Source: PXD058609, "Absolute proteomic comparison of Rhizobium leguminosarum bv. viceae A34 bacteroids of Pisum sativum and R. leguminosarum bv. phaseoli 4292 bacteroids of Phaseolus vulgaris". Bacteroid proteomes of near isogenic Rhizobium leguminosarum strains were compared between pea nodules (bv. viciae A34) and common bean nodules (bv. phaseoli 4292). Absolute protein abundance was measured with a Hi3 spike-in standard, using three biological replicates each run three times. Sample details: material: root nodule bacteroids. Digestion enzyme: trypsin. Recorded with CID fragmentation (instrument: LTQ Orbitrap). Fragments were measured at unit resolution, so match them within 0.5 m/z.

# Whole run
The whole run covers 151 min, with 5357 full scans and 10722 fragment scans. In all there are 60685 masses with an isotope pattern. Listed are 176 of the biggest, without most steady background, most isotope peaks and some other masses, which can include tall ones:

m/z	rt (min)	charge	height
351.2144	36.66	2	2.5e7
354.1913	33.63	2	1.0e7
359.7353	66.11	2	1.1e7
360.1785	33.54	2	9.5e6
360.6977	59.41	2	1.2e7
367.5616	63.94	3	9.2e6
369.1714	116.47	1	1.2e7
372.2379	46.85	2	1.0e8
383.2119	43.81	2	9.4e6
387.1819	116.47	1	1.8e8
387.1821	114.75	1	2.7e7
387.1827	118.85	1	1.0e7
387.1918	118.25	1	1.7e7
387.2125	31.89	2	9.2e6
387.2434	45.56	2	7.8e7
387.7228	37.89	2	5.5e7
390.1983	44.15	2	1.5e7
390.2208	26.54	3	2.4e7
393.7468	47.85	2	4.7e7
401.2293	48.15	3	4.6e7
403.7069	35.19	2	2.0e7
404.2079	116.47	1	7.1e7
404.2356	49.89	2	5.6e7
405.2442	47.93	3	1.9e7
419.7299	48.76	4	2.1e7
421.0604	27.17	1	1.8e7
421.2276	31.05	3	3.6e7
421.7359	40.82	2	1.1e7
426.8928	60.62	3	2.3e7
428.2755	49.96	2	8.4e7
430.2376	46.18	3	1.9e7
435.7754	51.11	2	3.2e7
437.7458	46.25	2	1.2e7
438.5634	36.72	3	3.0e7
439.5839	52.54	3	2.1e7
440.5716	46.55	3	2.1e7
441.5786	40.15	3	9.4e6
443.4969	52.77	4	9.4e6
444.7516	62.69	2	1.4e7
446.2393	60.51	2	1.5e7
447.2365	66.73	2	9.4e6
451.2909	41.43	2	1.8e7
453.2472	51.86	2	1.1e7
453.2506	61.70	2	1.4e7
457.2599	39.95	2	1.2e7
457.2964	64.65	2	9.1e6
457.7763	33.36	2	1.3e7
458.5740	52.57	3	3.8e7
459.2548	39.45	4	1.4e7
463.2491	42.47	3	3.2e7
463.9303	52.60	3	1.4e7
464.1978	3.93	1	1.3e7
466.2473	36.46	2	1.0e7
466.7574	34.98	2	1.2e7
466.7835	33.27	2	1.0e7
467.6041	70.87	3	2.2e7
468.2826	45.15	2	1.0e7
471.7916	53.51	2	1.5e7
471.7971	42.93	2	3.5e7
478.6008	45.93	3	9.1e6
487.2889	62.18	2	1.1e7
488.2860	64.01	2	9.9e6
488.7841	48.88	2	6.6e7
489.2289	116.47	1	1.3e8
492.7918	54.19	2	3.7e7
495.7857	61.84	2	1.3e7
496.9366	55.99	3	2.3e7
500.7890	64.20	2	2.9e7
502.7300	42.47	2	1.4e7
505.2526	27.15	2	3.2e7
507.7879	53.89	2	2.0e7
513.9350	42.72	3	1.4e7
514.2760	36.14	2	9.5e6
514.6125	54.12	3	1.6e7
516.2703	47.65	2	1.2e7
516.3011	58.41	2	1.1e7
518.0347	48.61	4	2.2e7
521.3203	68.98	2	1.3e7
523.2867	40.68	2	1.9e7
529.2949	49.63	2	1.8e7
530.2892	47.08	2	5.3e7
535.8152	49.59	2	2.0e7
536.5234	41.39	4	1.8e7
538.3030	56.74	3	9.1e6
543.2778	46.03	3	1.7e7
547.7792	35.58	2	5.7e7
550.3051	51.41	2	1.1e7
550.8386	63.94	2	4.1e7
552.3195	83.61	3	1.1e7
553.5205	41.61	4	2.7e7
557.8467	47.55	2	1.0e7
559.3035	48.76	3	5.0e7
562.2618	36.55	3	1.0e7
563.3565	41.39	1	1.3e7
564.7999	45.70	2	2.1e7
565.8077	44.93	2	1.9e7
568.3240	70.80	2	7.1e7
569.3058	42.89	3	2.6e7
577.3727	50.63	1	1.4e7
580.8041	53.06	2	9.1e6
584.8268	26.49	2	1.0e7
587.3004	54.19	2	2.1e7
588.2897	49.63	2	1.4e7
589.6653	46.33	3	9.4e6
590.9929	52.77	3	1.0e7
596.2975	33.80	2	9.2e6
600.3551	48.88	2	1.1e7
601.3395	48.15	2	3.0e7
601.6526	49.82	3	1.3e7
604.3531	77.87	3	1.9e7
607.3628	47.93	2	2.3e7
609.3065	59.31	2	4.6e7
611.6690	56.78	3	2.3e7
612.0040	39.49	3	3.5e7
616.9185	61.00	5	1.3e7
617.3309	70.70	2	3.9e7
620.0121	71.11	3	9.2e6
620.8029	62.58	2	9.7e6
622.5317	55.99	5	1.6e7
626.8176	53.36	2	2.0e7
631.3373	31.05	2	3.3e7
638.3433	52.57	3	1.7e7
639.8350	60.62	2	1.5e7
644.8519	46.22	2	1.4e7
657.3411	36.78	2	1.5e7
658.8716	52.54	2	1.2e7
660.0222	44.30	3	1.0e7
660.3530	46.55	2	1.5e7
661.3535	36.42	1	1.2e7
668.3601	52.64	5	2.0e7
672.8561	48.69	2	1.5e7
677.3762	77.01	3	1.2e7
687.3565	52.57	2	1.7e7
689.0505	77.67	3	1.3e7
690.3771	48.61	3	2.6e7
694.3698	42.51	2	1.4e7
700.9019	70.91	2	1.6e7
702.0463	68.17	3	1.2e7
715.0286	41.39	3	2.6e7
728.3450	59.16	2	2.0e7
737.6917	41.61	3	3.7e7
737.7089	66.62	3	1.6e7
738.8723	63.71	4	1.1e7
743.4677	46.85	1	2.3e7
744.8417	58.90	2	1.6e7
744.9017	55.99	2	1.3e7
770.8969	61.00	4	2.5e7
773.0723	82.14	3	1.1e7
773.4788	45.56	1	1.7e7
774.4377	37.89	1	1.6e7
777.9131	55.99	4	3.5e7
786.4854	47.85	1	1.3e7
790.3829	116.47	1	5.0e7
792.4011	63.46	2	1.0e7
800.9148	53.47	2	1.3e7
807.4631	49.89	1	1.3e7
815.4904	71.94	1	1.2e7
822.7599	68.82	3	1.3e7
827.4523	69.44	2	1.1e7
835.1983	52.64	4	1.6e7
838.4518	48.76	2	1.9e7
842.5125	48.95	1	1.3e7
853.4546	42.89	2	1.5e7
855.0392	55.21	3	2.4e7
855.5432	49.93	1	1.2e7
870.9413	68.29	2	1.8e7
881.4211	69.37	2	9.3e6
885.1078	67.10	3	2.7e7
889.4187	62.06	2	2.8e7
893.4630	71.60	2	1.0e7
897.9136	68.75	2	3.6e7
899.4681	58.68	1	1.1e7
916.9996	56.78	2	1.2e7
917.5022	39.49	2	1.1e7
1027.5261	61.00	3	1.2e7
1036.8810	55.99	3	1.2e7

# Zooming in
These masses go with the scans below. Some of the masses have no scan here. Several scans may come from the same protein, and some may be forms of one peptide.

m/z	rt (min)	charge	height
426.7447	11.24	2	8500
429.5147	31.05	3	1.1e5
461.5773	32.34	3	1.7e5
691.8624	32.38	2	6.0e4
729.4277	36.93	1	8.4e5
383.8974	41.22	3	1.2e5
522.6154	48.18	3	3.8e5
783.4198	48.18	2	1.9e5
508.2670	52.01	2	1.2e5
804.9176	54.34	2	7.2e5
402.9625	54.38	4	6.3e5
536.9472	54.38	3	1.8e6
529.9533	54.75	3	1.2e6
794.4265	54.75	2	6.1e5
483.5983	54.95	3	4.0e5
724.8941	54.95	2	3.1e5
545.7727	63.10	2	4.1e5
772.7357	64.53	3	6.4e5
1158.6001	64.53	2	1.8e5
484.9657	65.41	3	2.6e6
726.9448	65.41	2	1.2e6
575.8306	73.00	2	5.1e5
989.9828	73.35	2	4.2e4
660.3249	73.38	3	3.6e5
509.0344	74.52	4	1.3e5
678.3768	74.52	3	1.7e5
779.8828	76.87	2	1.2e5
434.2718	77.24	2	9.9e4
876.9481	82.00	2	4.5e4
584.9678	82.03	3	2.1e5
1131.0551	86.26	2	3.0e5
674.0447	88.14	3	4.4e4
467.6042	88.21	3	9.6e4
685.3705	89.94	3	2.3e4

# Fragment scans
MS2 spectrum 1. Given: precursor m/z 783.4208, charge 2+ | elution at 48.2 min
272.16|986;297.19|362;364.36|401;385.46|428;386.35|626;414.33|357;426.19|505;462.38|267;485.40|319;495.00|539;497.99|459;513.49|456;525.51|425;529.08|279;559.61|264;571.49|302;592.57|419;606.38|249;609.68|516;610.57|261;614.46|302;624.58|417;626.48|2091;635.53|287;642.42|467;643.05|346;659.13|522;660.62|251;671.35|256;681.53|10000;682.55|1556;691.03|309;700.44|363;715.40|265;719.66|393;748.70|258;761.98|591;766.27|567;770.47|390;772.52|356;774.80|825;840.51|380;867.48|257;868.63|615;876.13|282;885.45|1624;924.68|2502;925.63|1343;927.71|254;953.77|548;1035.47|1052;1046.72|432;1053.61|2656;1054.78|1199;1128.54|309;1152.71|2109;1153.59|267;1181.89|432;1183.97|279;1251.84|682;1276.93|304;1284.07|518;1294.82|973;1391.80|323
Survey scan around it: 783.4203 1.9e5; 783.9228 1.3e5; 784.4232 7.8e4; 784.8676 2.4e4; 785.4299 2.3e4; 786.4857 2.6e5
Best match: AGGEVVEGADPAKLPR (confident, 99%)
Protein: M24 family metallopeptidase (GUK36_08705, A0A444I8Y1)
Annotated peaks: {"272.16": "y2", "385.46": "y3", "513.49": "y4", "681.53": "y6", "924.68": "y9", "1152.71": "y11", "1251.84": "y12", "626.48": "y12^2", "691.03": "y13^2", "719.66": "y14^2", "414.33": "b5", "642.42": "b7", "770.47": "b9", "885.45": "b10", "1294.82": "b14", "1391.80": "b15", "297.19": "b4-H2O", "867.48": "b10-H2O", "1035.47": "b12-H2O", "386.35": "a5", "485.40": "a6", "614.46": "a7", "1053.61": "b12 or y10", "774.80": "precursor-H2O^2", "682.55": "y6 13C", "925.63": "y9 13C", "1153.59": "y11 13C"}

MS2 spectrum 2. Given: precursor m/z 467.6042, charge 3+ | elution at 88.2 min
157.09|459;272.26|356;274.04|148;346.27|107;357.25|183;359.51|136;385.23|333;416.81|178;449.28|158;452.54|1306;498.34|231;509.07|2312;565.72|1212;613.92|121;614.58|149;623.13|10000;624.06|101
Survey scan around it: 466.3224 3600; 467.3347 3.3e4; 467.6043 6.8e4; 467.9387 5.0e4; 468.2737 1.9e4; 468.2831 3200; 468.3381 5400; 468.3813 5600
Best match: RLGFAAAESLPLR (tentative, 45%)
Protein: Acetyltransferase (BA011_20885, A0A1B1CDV0), if the peptide is right
Annotated peaks: {"385.23": "y3", "498.34": "y4", "623.13": "y12^2", "452.54": "b9^2", "509.07": "b10^2", "157.09": "y1-H2O"}

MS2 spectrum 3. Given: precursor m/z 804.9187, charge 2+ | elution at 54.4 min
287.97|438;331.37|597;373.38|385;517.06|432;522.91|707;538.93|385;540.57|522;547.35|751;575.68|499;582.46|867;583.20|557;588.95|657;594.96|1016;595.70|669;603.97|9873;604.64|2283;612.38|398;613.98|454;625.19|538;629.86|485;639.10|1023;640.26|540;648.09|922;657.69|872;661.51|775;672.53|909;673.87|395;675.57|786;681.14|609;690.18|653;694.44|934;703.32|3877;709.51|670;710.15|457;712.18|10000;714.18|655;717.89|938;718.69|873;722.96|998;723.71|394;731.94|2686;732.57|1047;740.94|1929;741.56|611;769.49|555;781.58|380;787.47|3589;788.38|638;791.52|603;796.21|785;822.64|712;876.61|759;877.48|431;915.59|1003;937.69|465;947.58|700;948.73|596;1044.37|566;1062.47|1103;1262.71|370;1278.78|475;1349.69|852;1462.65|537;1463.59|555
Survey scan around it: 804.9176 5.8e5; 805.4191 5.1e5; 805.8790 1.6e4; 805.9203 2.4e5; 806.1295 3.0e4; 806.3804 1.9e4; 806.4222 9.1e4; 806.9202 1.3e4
Best match: ADTDLRDKFSEAIK (confident, 99%)
Protein: Transporter substrate-binding domain-containing protein (GUK36_18950, A0A444HVJ1)
Annotated peaks: {"331.37": "y3", "547.35": "y5", "694.44": "y6", "822.64": "y7", "937.69": "y8", "603.97": "y10^2", "661.51": "y11^2", "712.18": "y12^2", "672.53": "b6", "787.47": "b7", "915.59": "b8", "1062.47": "b9", "1278.78": "b11", "1349.69": "b12", "1462.65": "b13", "731.94": "b13^2", "594.96": "y10-H2O^2", "703.32": "y12-H2O^2", "722.96": "b13-H2O^2", "788.38": "b7 13C", "1463.59": "b13 13C"}

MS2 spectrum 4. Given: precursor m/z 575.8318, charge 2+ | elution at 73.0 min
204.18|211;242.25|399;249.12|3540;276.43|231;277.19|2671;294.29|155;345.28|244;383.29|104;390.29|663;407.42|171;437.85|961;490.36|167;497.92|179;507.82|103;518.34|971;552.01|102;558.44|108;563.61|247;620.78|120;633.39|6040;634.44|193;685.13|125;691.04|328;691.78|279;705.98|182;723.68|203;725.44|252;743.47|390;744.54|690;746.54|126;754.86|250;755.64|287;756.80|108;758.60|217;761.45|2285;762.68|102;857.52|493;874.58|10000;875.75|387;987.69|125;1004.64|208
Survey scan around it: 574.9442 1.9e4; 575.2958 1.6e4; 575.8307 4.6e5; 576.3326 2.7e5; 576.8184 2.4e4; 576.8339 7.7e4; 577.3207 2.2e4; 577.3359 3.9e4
Best match: YILQPEIFK (confident, 99%)
Protein: UTP--glucose-1-phosphate uridylyltransferase (A4U53_05270, A0A179BGC6)
Annotated peaks: {"633.39": "y5", "761.45": "y6", "874.58": "y7", "437.85": "y7^2", "277.19": "b2", "518.34": "b4", "1004.64": "b8", "743.47": "y6-H2O", "249.12": "a2", "634.44": "y5 13C", "875.75": "y7 13C"}

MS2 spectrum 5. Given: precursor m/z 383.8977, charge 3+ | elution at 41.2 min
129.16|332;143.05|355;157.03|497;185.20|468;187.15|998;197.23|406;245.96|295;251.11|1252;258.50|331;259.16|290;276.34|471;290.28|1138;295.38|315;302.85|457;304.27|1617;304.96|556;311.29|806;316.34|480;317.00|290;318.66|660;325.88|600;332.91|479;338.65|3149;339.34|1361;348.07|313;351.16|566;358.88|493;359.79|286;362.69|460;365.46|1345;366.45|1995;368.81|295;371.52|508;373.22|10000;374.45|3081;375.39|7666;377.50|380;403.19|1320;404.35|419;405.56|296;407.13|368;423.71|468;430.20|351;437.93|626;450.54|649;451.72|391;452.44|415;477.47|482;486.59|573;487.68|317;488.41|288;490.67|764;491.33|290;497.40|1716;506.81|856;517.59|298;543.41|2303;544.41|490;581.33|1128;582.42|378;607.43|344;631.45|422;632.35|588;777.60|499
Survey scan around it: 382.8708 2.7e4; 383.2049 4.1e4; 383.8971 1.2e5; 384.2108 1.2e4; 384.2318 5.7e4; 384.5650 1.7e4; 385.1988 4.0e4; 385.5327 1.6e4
Best match: HLKEVGLPTR (confident, 99%)
Protein: 3-dehydroquinate synthase (aroB, A0A179BSA7)
Annotated peaks: {"276.34": "y2", "373.22": "y3", "187.15": "y3^2", "543.41": "y5", "506.81": "y9^2", "338.65": "y9^3", "251.11": "b2", "607.43": "b5", "304.27": "b5^2", "777.60": "b7", "544.41": "y5 13C"}

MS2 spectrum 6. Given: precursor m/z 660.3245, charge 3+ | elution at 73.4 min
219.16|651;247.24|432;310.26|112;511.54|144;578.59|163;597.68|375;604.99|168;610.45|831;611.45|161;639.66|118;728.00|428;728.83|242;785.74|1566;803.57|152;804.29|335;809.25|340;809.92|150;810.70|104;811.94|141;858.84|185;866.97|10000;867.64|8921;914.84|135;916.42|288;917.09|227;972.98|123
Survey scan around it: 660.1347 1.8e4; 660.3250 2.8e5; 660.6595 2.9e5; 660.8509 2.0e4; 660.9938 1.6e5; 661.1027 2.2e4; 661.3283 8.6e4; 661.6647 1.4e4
Best match: FVYDNFGDIAEIREYK (confident, 99%)
Protein: Transporter substrate-binding domain-containing protein (GUK36_18950, A0A444HVJ1)
Annotated peaks: {"597.68": "y10^2", "728.00": "y12^2", "785.74": "y13^2", "866.97": "y14^2", "916.42": "y15^2", "247.24": "b2", "219.16": "a2"}

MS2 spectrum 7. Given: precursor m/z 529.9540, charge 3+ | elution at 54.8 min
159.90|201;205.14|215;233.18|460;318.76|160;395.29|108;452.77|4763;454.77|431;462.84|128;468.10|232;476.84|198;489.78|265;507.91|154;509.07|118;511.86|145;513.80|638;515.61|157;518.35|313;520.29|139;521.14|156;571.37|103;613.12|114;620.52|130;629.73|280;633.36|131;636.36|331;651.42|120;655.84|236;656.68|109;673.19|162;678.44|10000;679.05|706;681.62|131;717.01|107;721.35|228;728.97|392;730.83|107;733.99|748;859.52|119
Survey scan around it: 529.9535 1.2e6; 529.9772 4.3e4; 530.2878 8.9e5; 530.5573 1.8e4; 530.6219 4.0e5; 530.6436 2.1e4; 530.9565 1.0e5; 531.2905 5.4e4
Best match: MTPGQTGVKEIDALK (confident, 99%)
Protein: Transporter substrate-binding domain-containing protein (GUK36_18950, A0A444HVJ1)
Annotated peaks: {"678.44": "y13^2", "452.77": "y13^3", "728.97": "y14^2", "233.18": "b2", "721.35": "b14^2", "655.84": "b13-H2O^2", "205.14": "a2"}

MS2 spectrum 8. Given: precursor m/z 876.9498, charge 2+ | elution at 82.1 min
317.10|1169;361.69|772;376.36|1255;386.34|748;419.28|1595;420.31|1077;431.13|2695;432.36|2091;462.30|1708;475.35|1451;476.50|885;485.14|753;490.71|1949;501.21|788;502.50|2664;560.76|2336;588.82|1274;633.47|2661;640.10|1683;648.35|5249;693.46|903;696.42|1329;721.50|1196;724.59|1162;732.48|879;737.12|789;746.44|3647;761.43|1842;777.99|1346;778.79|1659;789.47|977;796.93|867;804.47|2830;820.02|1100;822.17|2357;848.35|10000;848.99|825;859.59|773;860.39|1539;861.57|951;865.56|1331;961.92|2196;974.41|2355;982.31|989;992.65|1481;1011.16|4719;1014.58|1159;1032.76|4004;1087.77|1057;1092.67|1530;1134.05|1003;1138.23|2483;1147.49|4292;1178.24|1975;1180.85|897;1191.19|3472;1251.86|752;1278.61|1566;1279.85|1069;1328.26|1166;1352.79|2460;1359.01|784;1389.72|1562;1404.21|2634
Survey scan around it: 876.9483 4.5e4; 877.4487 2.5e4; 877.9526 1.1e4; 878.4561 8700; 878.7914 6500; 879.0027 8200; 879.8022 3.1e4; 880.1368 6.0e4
Best match: FDVIMDALSITDERK (confident, 99%)
Protein: Transporter substrate-binding domain-containing protein (GUK36_18950, A0A444HVJ1)
Annotated peaks: {"648.35": "y5", "761.43": "y6", "848.35": "y7", "1032.76": "y9", "1147.49": "y10", "1278.61": "y11", "640.10": "y11^2", "696.42": "y12^2", "475.35": "b4", "721.50": "b6", "992.65": "b9", "1014.58": "y9-H2O", "737.12": "y13-H2O^2", "974.41": "b9-H2O", "693.46": "a6"}

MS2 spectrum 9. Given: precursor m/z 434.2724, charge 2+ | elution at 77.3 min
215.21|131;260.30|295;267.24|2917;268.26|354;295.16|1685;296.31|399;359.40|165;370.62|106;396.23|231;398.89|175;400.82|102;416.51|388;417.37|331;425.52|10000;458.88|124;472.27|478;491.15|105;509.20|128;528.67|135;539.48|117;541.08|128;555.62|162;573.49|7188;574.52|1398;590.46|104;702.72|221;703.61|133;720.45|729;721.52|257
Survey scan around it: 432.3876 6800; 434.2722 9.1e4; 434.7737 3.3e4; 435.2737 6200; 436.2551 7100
Best match: FFTLVLK (fairly confident, 95%)
Protein: M24 family metallopeptidase (GUK36_08705, A0A444I8Y1)
Annotated peaks: {"260.30": "y2", "472.27": "y4", "573.49": "y5", "720.45": "y6", "295.16": "b2", "396.23": "b3", "267.24": "a2", "425.52": "precursor-H2O^2", "574.52": "y5 13C"}

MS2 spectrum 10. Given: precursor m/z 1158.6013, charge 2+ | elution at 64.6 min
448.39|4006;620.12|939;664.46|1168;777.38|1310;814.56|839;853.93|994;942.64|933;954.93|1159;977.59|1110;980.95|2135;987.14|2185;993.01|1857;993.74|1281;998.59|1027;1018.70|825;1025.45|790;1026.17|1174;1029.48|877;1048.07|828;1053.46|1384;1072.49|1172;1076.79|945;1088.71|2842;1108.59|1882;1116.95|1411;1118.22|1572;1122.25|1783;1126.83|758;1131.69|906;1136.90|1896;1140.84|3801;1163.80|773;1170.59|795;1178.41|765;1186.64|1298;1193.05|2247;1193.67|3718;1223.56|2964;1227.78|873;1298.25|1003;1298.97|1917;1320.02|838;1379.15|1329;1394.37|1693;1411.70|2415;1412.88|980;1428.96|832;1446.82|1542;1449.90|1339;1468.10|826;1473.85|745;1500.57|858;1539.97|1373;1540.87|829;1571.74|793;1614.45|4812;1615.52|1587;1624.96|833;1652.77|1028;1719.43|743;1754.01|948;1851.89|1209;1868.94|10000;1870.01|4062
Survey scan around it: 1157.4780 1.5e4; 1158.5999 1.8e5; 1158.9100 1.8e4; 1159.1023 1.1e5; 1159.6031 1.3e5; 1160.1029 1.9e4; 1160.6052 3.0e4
Best match: ILETQERGAGNEIQLTDGMLK (confident, 99%)
Protein: UTP--glucose-1-phosphate uridylyltransferase (A4U53_05270, A0A179BGC6)
Annotated peaks: {"448.39": "y4", "664.46": "y6", "777.38": "y7", "1018.70": "y9", "1446.82": "y14", "998.59": "b9", "1298.97": "b12", "1411.70": "b13", "1539.97": "b14", "1652.77": "b15", "1754.01": "b16", "1868.94": "b17", "1851.89": "b17-NH3", "1624.96": "a15", "1412.88": "b13 13C", "1540.87": "b14 13C", "1870.01": "b17 13C"}

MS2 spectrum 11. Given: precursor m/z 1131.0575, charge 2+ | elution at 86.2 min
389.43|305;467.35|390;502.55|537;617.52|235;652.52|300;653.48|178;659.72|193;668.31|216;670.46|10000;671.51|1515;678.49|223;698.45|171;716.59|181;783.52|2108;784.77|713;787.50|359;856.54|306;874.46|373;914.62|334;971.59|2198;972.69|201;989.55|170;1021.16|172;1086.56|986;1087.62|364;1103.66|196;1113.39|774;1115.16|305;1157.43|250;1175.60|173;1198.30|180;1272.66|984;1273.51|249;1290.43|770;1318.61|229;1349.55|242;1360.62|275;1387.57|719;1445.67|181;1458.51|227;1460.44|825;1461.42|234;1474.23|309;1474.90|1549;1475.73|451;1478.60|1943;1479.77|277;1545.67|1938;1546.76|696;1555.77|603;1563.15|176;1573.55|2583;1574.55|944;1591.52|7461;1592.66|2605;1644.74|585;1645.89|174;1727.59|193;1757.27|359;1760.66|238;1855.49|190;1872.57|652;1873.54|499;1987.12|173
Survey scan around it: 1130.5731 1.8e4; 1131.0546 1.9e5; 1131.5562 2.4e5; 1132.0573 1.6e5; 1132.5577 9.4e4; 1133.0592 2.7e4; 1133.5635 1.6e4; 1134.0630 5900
Best match: IEC[+57.0215]TLVASDWDGMIPALNAGK (confident, 99%)
Protein: Transporter substrate-binding domain-containing protein (GUK36_18950, A0A444HVJ1)
Annotated peaks: {"389.43": "y4", "670.46": "y7", "783.52": "y8", "914.62": "y9", "971.59": "y10", "1086.56": "y11", "1272.66": "y12", "1387.57": "y13", "1474.90": "y14", "1545.67": "y15", "1644.74": "y16", "617.52": "b5", "787.50": "b7", "874.46": "b8", "1175.60": "b10", "1290.43": "b11", "1478.60": "b13", "1591.52": "b14", "652.52": "y7-H2O", "856.54": "b8-H2O", "1157.43": "b10-H2O", "1460.44": "b13-H2O", "1573.55": "b14-H2O", "671.51": "y7 13C", "972.69": "y10 13C", "1087.62": "y11 13C", "1273.51": "y12 13C", "1461.42": "b13-H2O 13C", "1475.73": "y14 13C", "1479.77": "b13 13C", "1546.76": "y15 13C", "1574.55": "b14-H2O 13C", "1592.66": "b14 13C", "1645.89": "y16 13C"}

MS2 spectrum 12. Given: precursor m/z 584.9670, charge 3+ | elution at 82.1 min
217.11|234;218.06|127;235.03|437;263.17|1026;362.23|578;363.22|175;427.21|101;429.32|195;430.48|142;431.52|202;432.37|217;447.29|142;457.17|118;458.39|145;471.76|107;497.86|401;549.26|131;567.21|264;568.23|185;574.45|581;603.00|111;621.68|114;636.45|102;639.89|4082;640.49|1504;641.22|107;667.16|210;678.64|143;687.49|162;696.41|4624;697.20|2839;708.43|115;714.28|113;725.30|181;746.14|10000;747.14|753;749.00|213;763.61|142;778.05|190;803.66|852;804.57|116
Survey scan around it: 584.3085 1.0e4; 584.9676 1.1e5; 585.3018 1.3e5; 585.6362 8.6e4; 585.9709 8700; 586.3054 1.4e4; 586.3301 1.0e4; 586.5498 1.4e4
Best match: FDVIMDALSITDERK (fairly confident, 90%)
Protein: Transporter substrate-binding domain-containing protein (GUK36_18950, A0A444HVJ1)
Annotated peaks: {"432.37": "y3", "574.45": "y10^2", "639.89": "y11^2", "696.41": "y12^2", "746.14": "y13^2", "497.86": "y13^3", "803.66": "y14^2", "263.17": "b2", "362.23": "b3", "235.03": "a2", "363.22": "b3 13C"}

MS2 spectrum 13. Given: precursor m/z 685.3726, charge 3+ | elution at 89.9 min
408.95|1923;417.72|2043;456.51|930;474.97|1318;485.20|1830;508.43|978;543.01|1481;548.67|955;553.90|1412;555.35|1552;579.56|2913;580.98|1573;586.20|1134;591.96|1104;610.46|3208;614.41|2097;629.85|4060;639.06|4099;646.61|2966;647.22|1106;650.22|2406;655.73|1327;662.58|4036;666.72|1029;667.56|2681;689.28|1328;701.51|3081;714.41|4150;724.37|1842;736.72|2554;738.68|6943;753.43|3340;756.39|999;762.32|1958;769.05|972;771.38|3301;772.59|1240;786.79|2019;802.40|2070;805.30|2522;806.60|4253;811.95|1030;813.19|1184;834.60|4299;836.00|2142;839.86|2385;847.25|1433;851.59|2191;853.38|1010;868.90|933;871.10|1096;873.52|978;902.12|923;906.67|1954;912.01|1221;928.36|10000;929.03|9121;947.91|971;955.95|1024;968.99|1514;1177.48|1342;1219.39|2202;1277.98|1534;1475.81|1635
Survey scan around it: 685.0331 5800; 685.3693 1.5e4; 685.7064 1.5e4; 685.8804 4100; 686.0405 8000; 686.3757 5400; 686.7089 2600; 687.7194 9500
Best match: VVDEAIEAGIEHLVFVTGR (confident, 99%)
Protein: UTP--glucose-1-phosphate uridylyltransferase (A4U53_05270, A0A179BGC6)
Annotated peaks: {"579.56": "y5", "586.20": "y10^2", "614.41": "y11^2", "650.22": "y12^2", "714.41": "y13^2", "771.38": "y14^2", "806.60": "y15^2", "871.10": "y16^2", "756.39": "b7", "689.28": "b13^2", "1475.81": "b14", "738.68": "b14^2", "811.95": "b15^2", "912.01": "b17^2", "928.36": "y17^2 or y8"}

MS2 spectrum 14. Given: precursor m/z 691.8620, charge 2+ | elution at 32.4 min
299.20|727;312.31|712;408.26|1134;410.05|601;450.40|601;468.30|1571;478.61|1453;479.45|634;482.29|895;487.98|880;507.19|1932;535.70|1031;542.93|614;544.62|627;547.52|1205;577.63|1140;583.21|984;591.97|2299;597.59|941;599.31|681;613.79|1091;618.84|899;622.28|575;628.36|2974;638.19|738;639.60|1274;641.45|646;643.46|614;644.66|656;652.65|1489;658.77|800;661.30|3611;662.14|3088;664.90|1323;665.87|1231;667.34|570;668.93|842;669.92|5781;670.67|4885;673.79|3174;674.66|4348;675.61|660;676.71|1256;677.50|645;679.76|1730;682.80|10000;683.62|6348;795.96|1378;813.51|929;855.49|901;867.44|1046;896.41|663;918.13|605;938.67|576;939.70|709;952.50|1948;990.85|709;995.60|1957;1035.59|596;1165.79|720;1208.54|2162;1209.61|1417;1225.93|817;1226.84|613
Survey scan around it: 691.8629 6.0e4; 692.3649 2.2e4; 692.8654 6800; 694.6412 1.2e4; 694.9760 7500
Best match: TVGIGAASEEHRR (fairly confident, 90%)
Protein: M24 family metallopeptidase (GUK36_08705, A0A444I8Y1)
Annotated peaks: {"468.30": "y3", "813.51": "y6", "591.97": "y11^2", "641.45": "y12^2", "1208.54": "b12", "450.40": "y3-H2O", "867.44": "y7-NH3", "410.05": "b5-H2O", "682.80": "precursor-H2O^2", "1209.61": "b12 13C"}

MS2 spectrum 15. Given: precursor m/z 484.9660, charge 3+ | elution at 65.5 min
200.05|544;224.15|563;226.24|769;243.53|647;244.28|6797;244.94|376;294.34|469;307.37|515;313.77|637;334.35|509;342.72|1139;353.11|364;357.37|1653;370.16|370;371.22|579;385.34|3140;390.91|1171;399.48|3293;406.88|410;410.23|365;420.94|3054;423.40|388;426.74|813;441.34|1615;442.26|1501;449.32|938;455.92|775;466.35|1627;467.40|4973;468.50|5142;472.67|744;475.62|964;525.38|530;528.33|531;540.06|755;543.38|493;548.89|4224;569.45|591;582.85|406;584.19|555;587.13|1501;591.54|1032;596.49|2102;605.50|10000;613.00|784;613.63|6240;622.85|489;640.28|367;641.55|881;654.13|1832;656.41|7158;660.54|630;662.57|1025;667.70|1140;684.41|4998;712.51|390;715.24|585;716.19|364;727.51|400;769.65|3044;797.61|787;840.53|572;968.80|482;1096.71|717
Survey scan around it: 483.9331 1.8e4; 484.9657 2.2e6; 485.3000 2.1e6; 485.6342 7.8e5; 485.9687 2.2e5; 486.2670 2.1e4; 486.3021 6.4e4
Best match: KAEITLLAQQLPK (confident, 99%)
Protein: UTP--glucose-1-phosphate uridylyltransferase (A4U53_05270, A0A179BGC6)
Annotated peaks: {"244.28": "y2", "357.37": "y3", "613.63": "y5", "307.37": "y5^2", "684.41": "y6", "342.72": "y6^2", "797.61": "y7", "399.48": "y7^2", "455.92": "y8^2", "543.38": "b5", "656.41": "b6", "769.65": "b7", "385.34": "b7^2", "840.53": "b8", "420.94": "b8^2", "968.80": "b9", "1096.71": "b10", "548.89": "b10^2", "605.50": "b11^2", "226.24": "y2-H2O", "467.40": "y4-H2O", "525.38": "b5-H2O", "596.49": "y5-NH3 or b11-H2O^2", "654.13": "b12^2 or y12-H2O^2"}

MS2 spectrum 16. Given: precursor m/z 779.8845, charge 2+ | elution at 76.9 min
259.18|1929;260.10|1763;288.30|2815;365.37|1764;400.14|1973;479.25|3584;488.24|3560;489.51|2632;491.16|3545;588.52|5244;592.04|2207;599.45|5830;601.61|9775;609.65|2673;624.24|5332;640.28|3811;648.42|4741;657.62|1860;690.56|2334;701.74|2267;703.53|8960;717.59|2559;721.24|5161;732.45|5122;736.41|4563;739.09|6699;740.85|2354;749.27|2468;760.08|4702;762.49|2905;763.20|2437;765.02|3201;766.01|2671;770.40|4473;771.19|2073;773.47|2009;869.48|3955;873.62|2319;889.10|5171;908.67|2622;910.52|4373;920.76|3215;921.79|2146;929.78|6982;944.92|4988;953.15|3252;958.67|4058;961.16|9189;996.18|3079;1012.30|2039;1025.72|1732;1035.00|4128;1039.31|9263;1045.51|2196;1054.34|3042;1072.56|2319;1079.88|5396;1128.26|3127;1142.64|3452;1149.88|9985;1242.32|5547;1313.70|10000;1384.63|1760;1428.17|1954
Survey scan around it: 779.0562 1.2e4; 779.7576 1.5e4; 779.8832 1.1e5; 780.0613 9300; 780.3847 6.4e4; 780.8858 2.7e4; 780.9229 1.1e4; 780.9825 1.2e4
Best match: FVYDNFGDIAEIR (confident, 99%)
Protein: Transporter substrate-binding domain-containing protein (GUK36_18950, A0A444HVJ1)
Annotated peaks: {"288.30": "y2", "601.61": "y5", "773.47": "y7", "920.76": "y8", "1035.00": "y9", "1149.88": "y10", "958.67": "b8", "1142.64": "b10", "921.79": "y8 13C"}

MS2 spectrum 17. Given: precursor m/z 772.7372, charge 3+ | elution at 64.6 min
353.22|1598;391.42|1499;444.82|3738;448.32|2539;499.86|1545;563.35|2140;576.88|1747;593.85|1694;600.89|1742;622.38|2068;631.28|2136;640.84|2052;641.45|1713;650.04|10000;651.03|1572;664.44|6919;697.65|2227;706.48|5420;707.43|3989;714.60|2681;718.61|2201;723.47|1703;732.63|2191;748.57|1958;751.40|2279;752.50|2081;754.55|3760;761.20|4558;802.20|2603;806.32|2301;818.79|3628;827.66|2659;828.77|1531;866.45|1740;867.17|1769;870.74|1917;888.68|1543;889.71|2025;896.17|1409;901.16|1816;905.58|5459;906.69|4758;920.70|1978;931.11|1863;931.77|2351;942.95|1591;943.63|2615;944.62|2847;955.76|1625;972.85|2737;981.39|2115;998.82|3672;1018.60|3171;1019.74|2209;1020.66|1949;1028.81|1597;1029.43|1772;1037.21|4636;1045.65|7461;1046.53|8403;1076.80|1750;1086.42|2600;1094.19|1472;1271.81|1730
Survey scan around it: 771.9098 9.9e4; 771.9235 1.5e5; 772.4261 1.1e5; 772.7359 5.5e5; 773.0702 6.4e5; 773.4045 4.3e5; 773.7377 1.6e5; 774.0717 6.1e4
The same neutral mass as scan 10, at another charge and at about the same time. Shared peaks include that scan's y4, y6 and y9.
Best match: ILETQERGAGNEIQLTDGMLK (confident, 99%)
Protein: UTP--glucose-1-phosphate uridylyltransferase (A4U53_05270, A0A179BGC6)
Annotated peaks: {"391.42": "y3", "448.32": "y4", "563.35": "y5", "664.44": "y6", "905.58": "y8", "1018.60": "y9", "631.28": "y11^2", "802.20": "y15^2", "866.45": "y16^2", "981.39": "y18^2", "1045.65": "y19^2", "714.60": "b6", "499.86": "b9^2", "650.04": "b12^2", "706.48": "b13^2", "1029.43": "b19^2", "1076.80": "b20-H2O^2", "697.65": "b13-H2O^2 or y19^3", "1019.74": "y9 13C"}

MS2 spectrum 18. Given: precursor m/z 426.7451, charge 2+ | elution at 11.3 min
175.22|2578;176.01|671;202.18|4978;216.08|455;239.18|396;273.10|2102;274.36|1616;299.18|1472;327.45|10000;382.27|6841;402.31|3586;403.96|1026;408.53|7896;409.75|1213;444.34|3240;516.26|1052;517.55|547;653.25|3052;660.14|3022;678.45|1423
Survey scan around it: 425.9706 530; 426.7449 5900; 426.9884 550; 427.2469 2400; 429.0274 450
Best match: AQHNKVR (fairly confident, 90%)
Protein: UTP--glucose-1-phosphate uridylyltransferase (A4U53_05270, A0A179BGC6)
Annotated peaks: {"175.22": "y1", "274.36": "y2", "402.31": "y3", "516.26": "y4", "653.25": "y5", "327.45": "y5^2", "678.45": "b6"}

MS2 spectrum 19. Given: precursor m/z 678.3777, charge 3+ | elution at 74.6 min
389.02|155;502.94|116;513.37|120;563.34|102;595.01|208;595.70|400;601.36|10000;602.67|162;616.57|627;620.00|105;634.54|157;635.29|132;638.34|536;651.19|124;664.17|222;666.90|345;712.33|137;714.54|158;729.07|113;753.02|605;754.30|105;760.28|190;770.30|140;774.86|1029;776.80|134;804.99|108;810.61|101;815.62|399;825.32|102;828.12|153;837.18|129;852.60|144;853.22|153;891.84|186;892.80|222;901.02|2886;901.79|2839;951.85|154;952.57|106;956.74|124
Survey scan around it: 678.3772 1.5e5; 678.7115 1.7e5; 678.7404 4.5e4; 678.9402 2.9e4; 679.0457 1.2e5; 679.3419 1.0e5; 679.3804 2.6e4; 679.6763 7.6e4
Best match: MTPGQTGVKEIDALKAVFK (fairly confident, 90%)
Protein: Transporter substrate-binding domain-containing protein (GUK36_18950, A0A444HVJ1)
Annotated peaks: {"901.02": "y17^2", "601.36": "y17^3"}

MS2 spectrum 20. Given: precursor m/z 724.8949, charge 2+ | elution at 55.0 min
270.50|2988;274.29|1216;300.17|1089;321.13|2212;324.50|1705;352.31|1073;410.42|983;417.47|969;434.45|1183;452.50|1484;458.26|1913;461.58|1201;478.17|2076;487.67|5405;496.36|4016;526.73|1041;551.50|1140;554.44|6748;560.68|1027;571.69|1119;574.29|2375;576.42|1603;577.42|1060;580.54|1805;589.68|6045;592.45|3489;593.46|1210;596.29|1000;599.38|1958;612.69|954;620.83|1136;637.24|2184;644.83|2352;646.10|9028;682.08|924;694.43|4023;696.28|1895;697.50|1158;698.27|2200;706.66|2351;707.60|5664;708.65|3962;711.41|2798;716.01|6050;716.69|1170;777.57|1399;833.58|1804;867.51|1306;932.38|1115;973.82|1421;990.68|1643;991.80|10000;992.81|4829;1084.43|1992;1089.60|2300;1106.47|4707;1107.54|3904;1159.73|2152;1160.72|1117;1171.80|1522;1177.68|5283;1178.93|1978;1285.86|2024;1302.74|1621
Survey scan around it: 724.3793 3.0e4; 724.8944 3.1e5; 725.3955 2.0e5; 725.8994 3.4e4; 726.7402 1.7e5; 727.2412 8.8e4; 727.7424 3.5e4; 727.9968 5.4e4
Best match: SALADGTIKNLSMK (confident, 99%)
Protein: Transporter substrate-binding domain-containing protein (GUK36_18950, A0A444HVJ1)
Annotated peaks: {"478.17": "y4", "592.45": "y5", "833.58": "y7", "417.47": "y7^2", "991.80": "y9", "496.36": "y9^2", "1106.47": "y10", "1177.68": "y11", "589.68": "y11^2", "646.10": "y12^2", "458.26": "b5", "1171.80": "b12", "1302.74": "b13", "574.29": "y5-H2O", "1089.60": "y10-NH3", "1159.73": "y11-H2O", "711.41": "b8-H2O", "716.01": "precursor-H2O^2", "593.46": "y5 13C", "992.81": "y9 13C", "1107.54": "y10 13C", "1160.72": "y11-H2O 13C"}

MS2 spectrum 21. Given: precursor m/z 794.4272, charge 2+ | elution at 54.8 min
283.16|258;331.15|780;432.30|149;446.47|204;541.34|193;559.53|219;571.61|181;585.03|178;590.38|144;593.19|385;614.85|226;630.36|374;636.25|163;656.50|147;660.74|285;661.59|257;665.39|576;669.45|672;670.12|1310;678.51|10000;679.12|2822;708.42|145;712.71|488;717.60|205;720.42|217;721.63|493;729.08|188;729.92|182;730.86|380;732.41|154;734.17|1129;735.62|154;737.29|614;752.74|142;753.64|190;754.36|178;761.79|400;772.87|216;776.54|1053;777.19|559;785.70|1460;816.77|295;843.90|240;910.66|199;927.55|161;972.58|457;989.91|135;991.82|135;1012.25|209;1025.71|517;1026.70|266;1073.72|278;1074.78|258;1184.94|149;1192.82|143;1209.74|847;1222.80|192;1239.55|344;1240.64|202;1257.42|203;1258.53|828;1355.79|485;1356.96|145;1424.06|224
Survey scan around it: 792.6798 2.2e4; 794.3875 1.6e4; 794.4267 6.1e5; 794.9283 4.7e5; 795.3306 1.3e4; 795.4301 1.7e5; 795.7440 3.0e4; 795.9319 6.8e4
Best match: MTPGQTGVKEIDALK (confident, 99%)
Protein: Transporter substrate-binding domain-containing protein (GUK36_18950, A0A444HVJ1)
Annotated peaks: {"331.15": "y3", "446.47": "y4", "559.53": "y5", "972.58": "y9", "1073.72": "y10", "1258.53": "y12", "1355.79": "y13", "678.51": "y13^2", "1239.55": "b12-H2O", "785.70": "precursor-H2O^2", "1356.96": "y13 13C"}

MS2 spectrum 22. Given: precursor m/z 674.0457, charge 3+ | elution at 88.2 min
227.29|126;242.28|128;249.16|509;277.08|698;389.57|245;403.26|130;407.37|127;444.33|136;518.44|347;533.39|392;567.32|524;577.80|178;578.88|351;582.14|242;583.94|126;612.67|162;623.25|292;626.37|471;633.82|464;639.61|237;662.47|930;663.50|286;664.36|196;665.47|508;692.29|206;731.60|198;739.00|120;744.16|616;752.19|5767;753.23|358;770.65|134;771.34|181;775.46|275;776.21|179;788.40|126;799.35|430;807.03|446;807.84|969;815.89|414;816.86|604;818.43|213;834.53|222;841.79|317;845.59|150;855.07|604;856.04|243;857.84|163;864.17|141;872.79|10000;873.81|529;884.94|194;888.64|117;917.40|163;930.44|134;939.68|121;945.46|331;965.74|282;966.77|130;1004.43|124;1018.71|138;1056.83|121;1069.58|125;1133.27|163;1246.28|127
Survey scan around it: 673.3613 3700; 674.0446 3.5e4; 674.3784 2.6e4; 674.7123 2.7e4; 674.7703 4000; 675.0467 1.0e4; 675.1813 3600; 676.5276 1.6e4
Against scan 4, the neutral mass is about 869.47 Da heavier. The peaks in common include scan 4's b2 and b4. Moved by the same mass, divided by the ion's charge: scan 4's y7^2 to 872.79 (y14^2 here).
Best match: YILQPEIFKILETQER (confident, 99%)
Protein: UTP--glucose-1-phosphate uridylyltransferase (A4U53_05270, A0A179BGC6)
Annotated peaks: {"533.39": "y4", "662.47": "y5", "775.46": "y6", "752.19": "y12^2", "872.79": "y14^2", "277.08": "b2", "518.44": "b4", "807.03": "y13-H2O^2", "249.16": "a2", "663.50": "y5 13C"}

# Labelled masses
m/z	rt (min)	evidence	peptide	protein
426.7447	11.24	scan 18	AQHNKVR	UTP--glucose-1-phosphate uridylyltransferase (A0A179BGC6)
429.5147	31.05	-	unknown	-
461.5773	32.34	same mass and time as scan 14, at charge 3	TVGIGAASEEHRR	M24 family metallopeptidase (A0A444I8Y1)
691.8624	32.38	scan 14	TVGIGAASEEHRR	M24 family metallopeptidase (A0A444I8Y1)
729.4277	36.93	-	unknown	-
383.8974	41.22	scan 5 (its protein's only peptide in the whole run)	HLKEVGLPTR	aroB (rests on one peptide)
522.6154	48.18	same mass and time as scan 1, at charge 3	AGGEVVEGADPAKLPR	M24 family metallopeptidase (A0A444I8Y1)
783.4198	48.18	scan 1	AGGEVVEGADPAKLPR	M24 family metallopeptidase (A0A444I8Y1)
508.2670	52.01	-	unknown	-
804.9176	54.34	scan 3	ADTDLRDKFSEAIK	Transporter substrate-binding domain-containing protein (A0A444HVJ1)
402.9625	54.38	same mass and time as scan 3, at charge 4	ADTDLRDKFSEAIK	Transporter substrate-binding domain-containing protein (A0A444HVJ1)
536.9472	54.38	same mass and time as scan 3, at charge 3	ADTDLRDKFSEAIK	Transporter substrate-binding domain-containing protein (A0A444HVJ1)
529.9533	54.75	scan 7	MTPGQTGVKEIDALK	Transporter substrate-binding domain-containing protein (A0A444HVJ1)
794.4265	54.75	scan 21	MTPGQTGVKEIDALK	Transporter substrate-binding domain-containing protein (A0A444HVJ1)
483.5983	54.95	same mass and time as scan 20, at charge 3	SALADGTIKNLSMK	Transporter substrate-binding domain-containing protein (A0A444HVJ1)
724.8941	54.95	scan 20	SALADGTIKNLSMK	Transporter substrate-binding domain-containing protein (A0A444HVJ1)
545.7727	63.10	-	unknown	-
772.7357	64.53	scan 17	ILETQERGAGNEIQLTDGMLK	UTP--glucose-1-phosphate uridylyltransferase (A0A179BGC6)
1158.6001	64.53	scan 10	ILETQERGAGNEIQLTDGMLK	UTP--glucose-1-phosphate uridylyltransferase (A0A179BGC6)
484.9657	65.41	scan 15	KAEITLLAQQLPK	UTP--glucose-1-phosphate uridylyltransferase (A0A179BGC6)
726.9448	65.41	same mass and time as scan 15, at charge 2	KAEITLLAQQLPK	UTP--glucose-1-phosphate uridylyltransferase (A0A179BGC6)
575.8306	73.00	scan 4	YILQPEIFK	UTP--glucose-1-phosphate uridylyltransferase (A0A179BGC6)
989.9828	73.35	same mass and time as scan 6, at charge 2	FVYDNFGDIAEIREYK	Transporter substrate-binding domain-containing protein (A0A444HVJ1)
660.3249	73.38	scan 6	FVYDNFGDIAEIREYK	Transporter substrate-binding domain-containing protein (A0A444HVJ1)
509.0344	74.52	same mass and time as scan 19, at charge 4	MTPGQTGVKEIDALKAVFK	Transporter substrate-binding domain-containing protein (A0A444HVJ1)
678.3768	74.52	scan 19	MTPGQTGVKEIDALKAVFK	Transporter substrate-binding domain-containing protein (A0A444HVJ1)
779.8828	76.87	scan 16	FVYDNFGDIAEIR	Transporter substrate-binding domain-containing protein (A0A444HVJ1)
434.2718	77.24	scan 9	FFTLVLK	M24 family metallopeptidase (A0A444I8Y1)
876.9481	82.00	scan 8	FDVIMDALSITDERK	Transporter substrate-binding domain-containing protein (A0A444HVJ1)
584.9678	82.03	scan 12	FDVIMDALSITDERK	Transporter substrate-binding domain-containing protein (A0A444HVJ1)
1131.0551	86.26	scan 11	IEC[+57.0215]TLVASDWDGMIPALNAGK	Transporter substrate-binding domain-containing protein (A0A444HVJ1)
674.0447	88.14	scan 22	YILQPEIFKILETQER	UTP--glucose-1-phosphate uridylyltransferase (A0A179BGC6)
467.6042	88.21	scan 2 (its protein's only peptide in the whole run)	RLGFAAAESLPLR (only a guess)	Acetyltransferase (A0A1B1CDV0), if the peptide is right (rests on one peptide)
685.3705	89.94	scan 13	VVDEAIEAGIEHLVFVTGR	UTP--glucose-1-phosphate uridylyltransferase (A0A179BGC6)

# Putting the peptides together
- Scans 1, 9 and 14: 3 peptides of M24 family metallopeptidase (GUK36_08705, A0A444I8Y1). These scans cover residues 296-311 and 426-445 of its 611 residues.
- Scans 3, 6, 7, 8, 11, 12, 16, 19, 20 and 21: 8 peptides of Transporter substrate-binding domain-containing protein (GUK36_18950, A0A444HVJ1). These scans cover residues 66-101, 137-155, 170-185 and 243-270 of its 279 residues.
- Scans 4, 10, 13, 15, 17, 18 and 22: 6 peptides of UTP--glucose-1-phosphate uridylyltransferase (A4U53_05270, A0A179BGC6). These scans cover residues 2-8, 44-62, 87-99 and 211-240 of its 295 residues.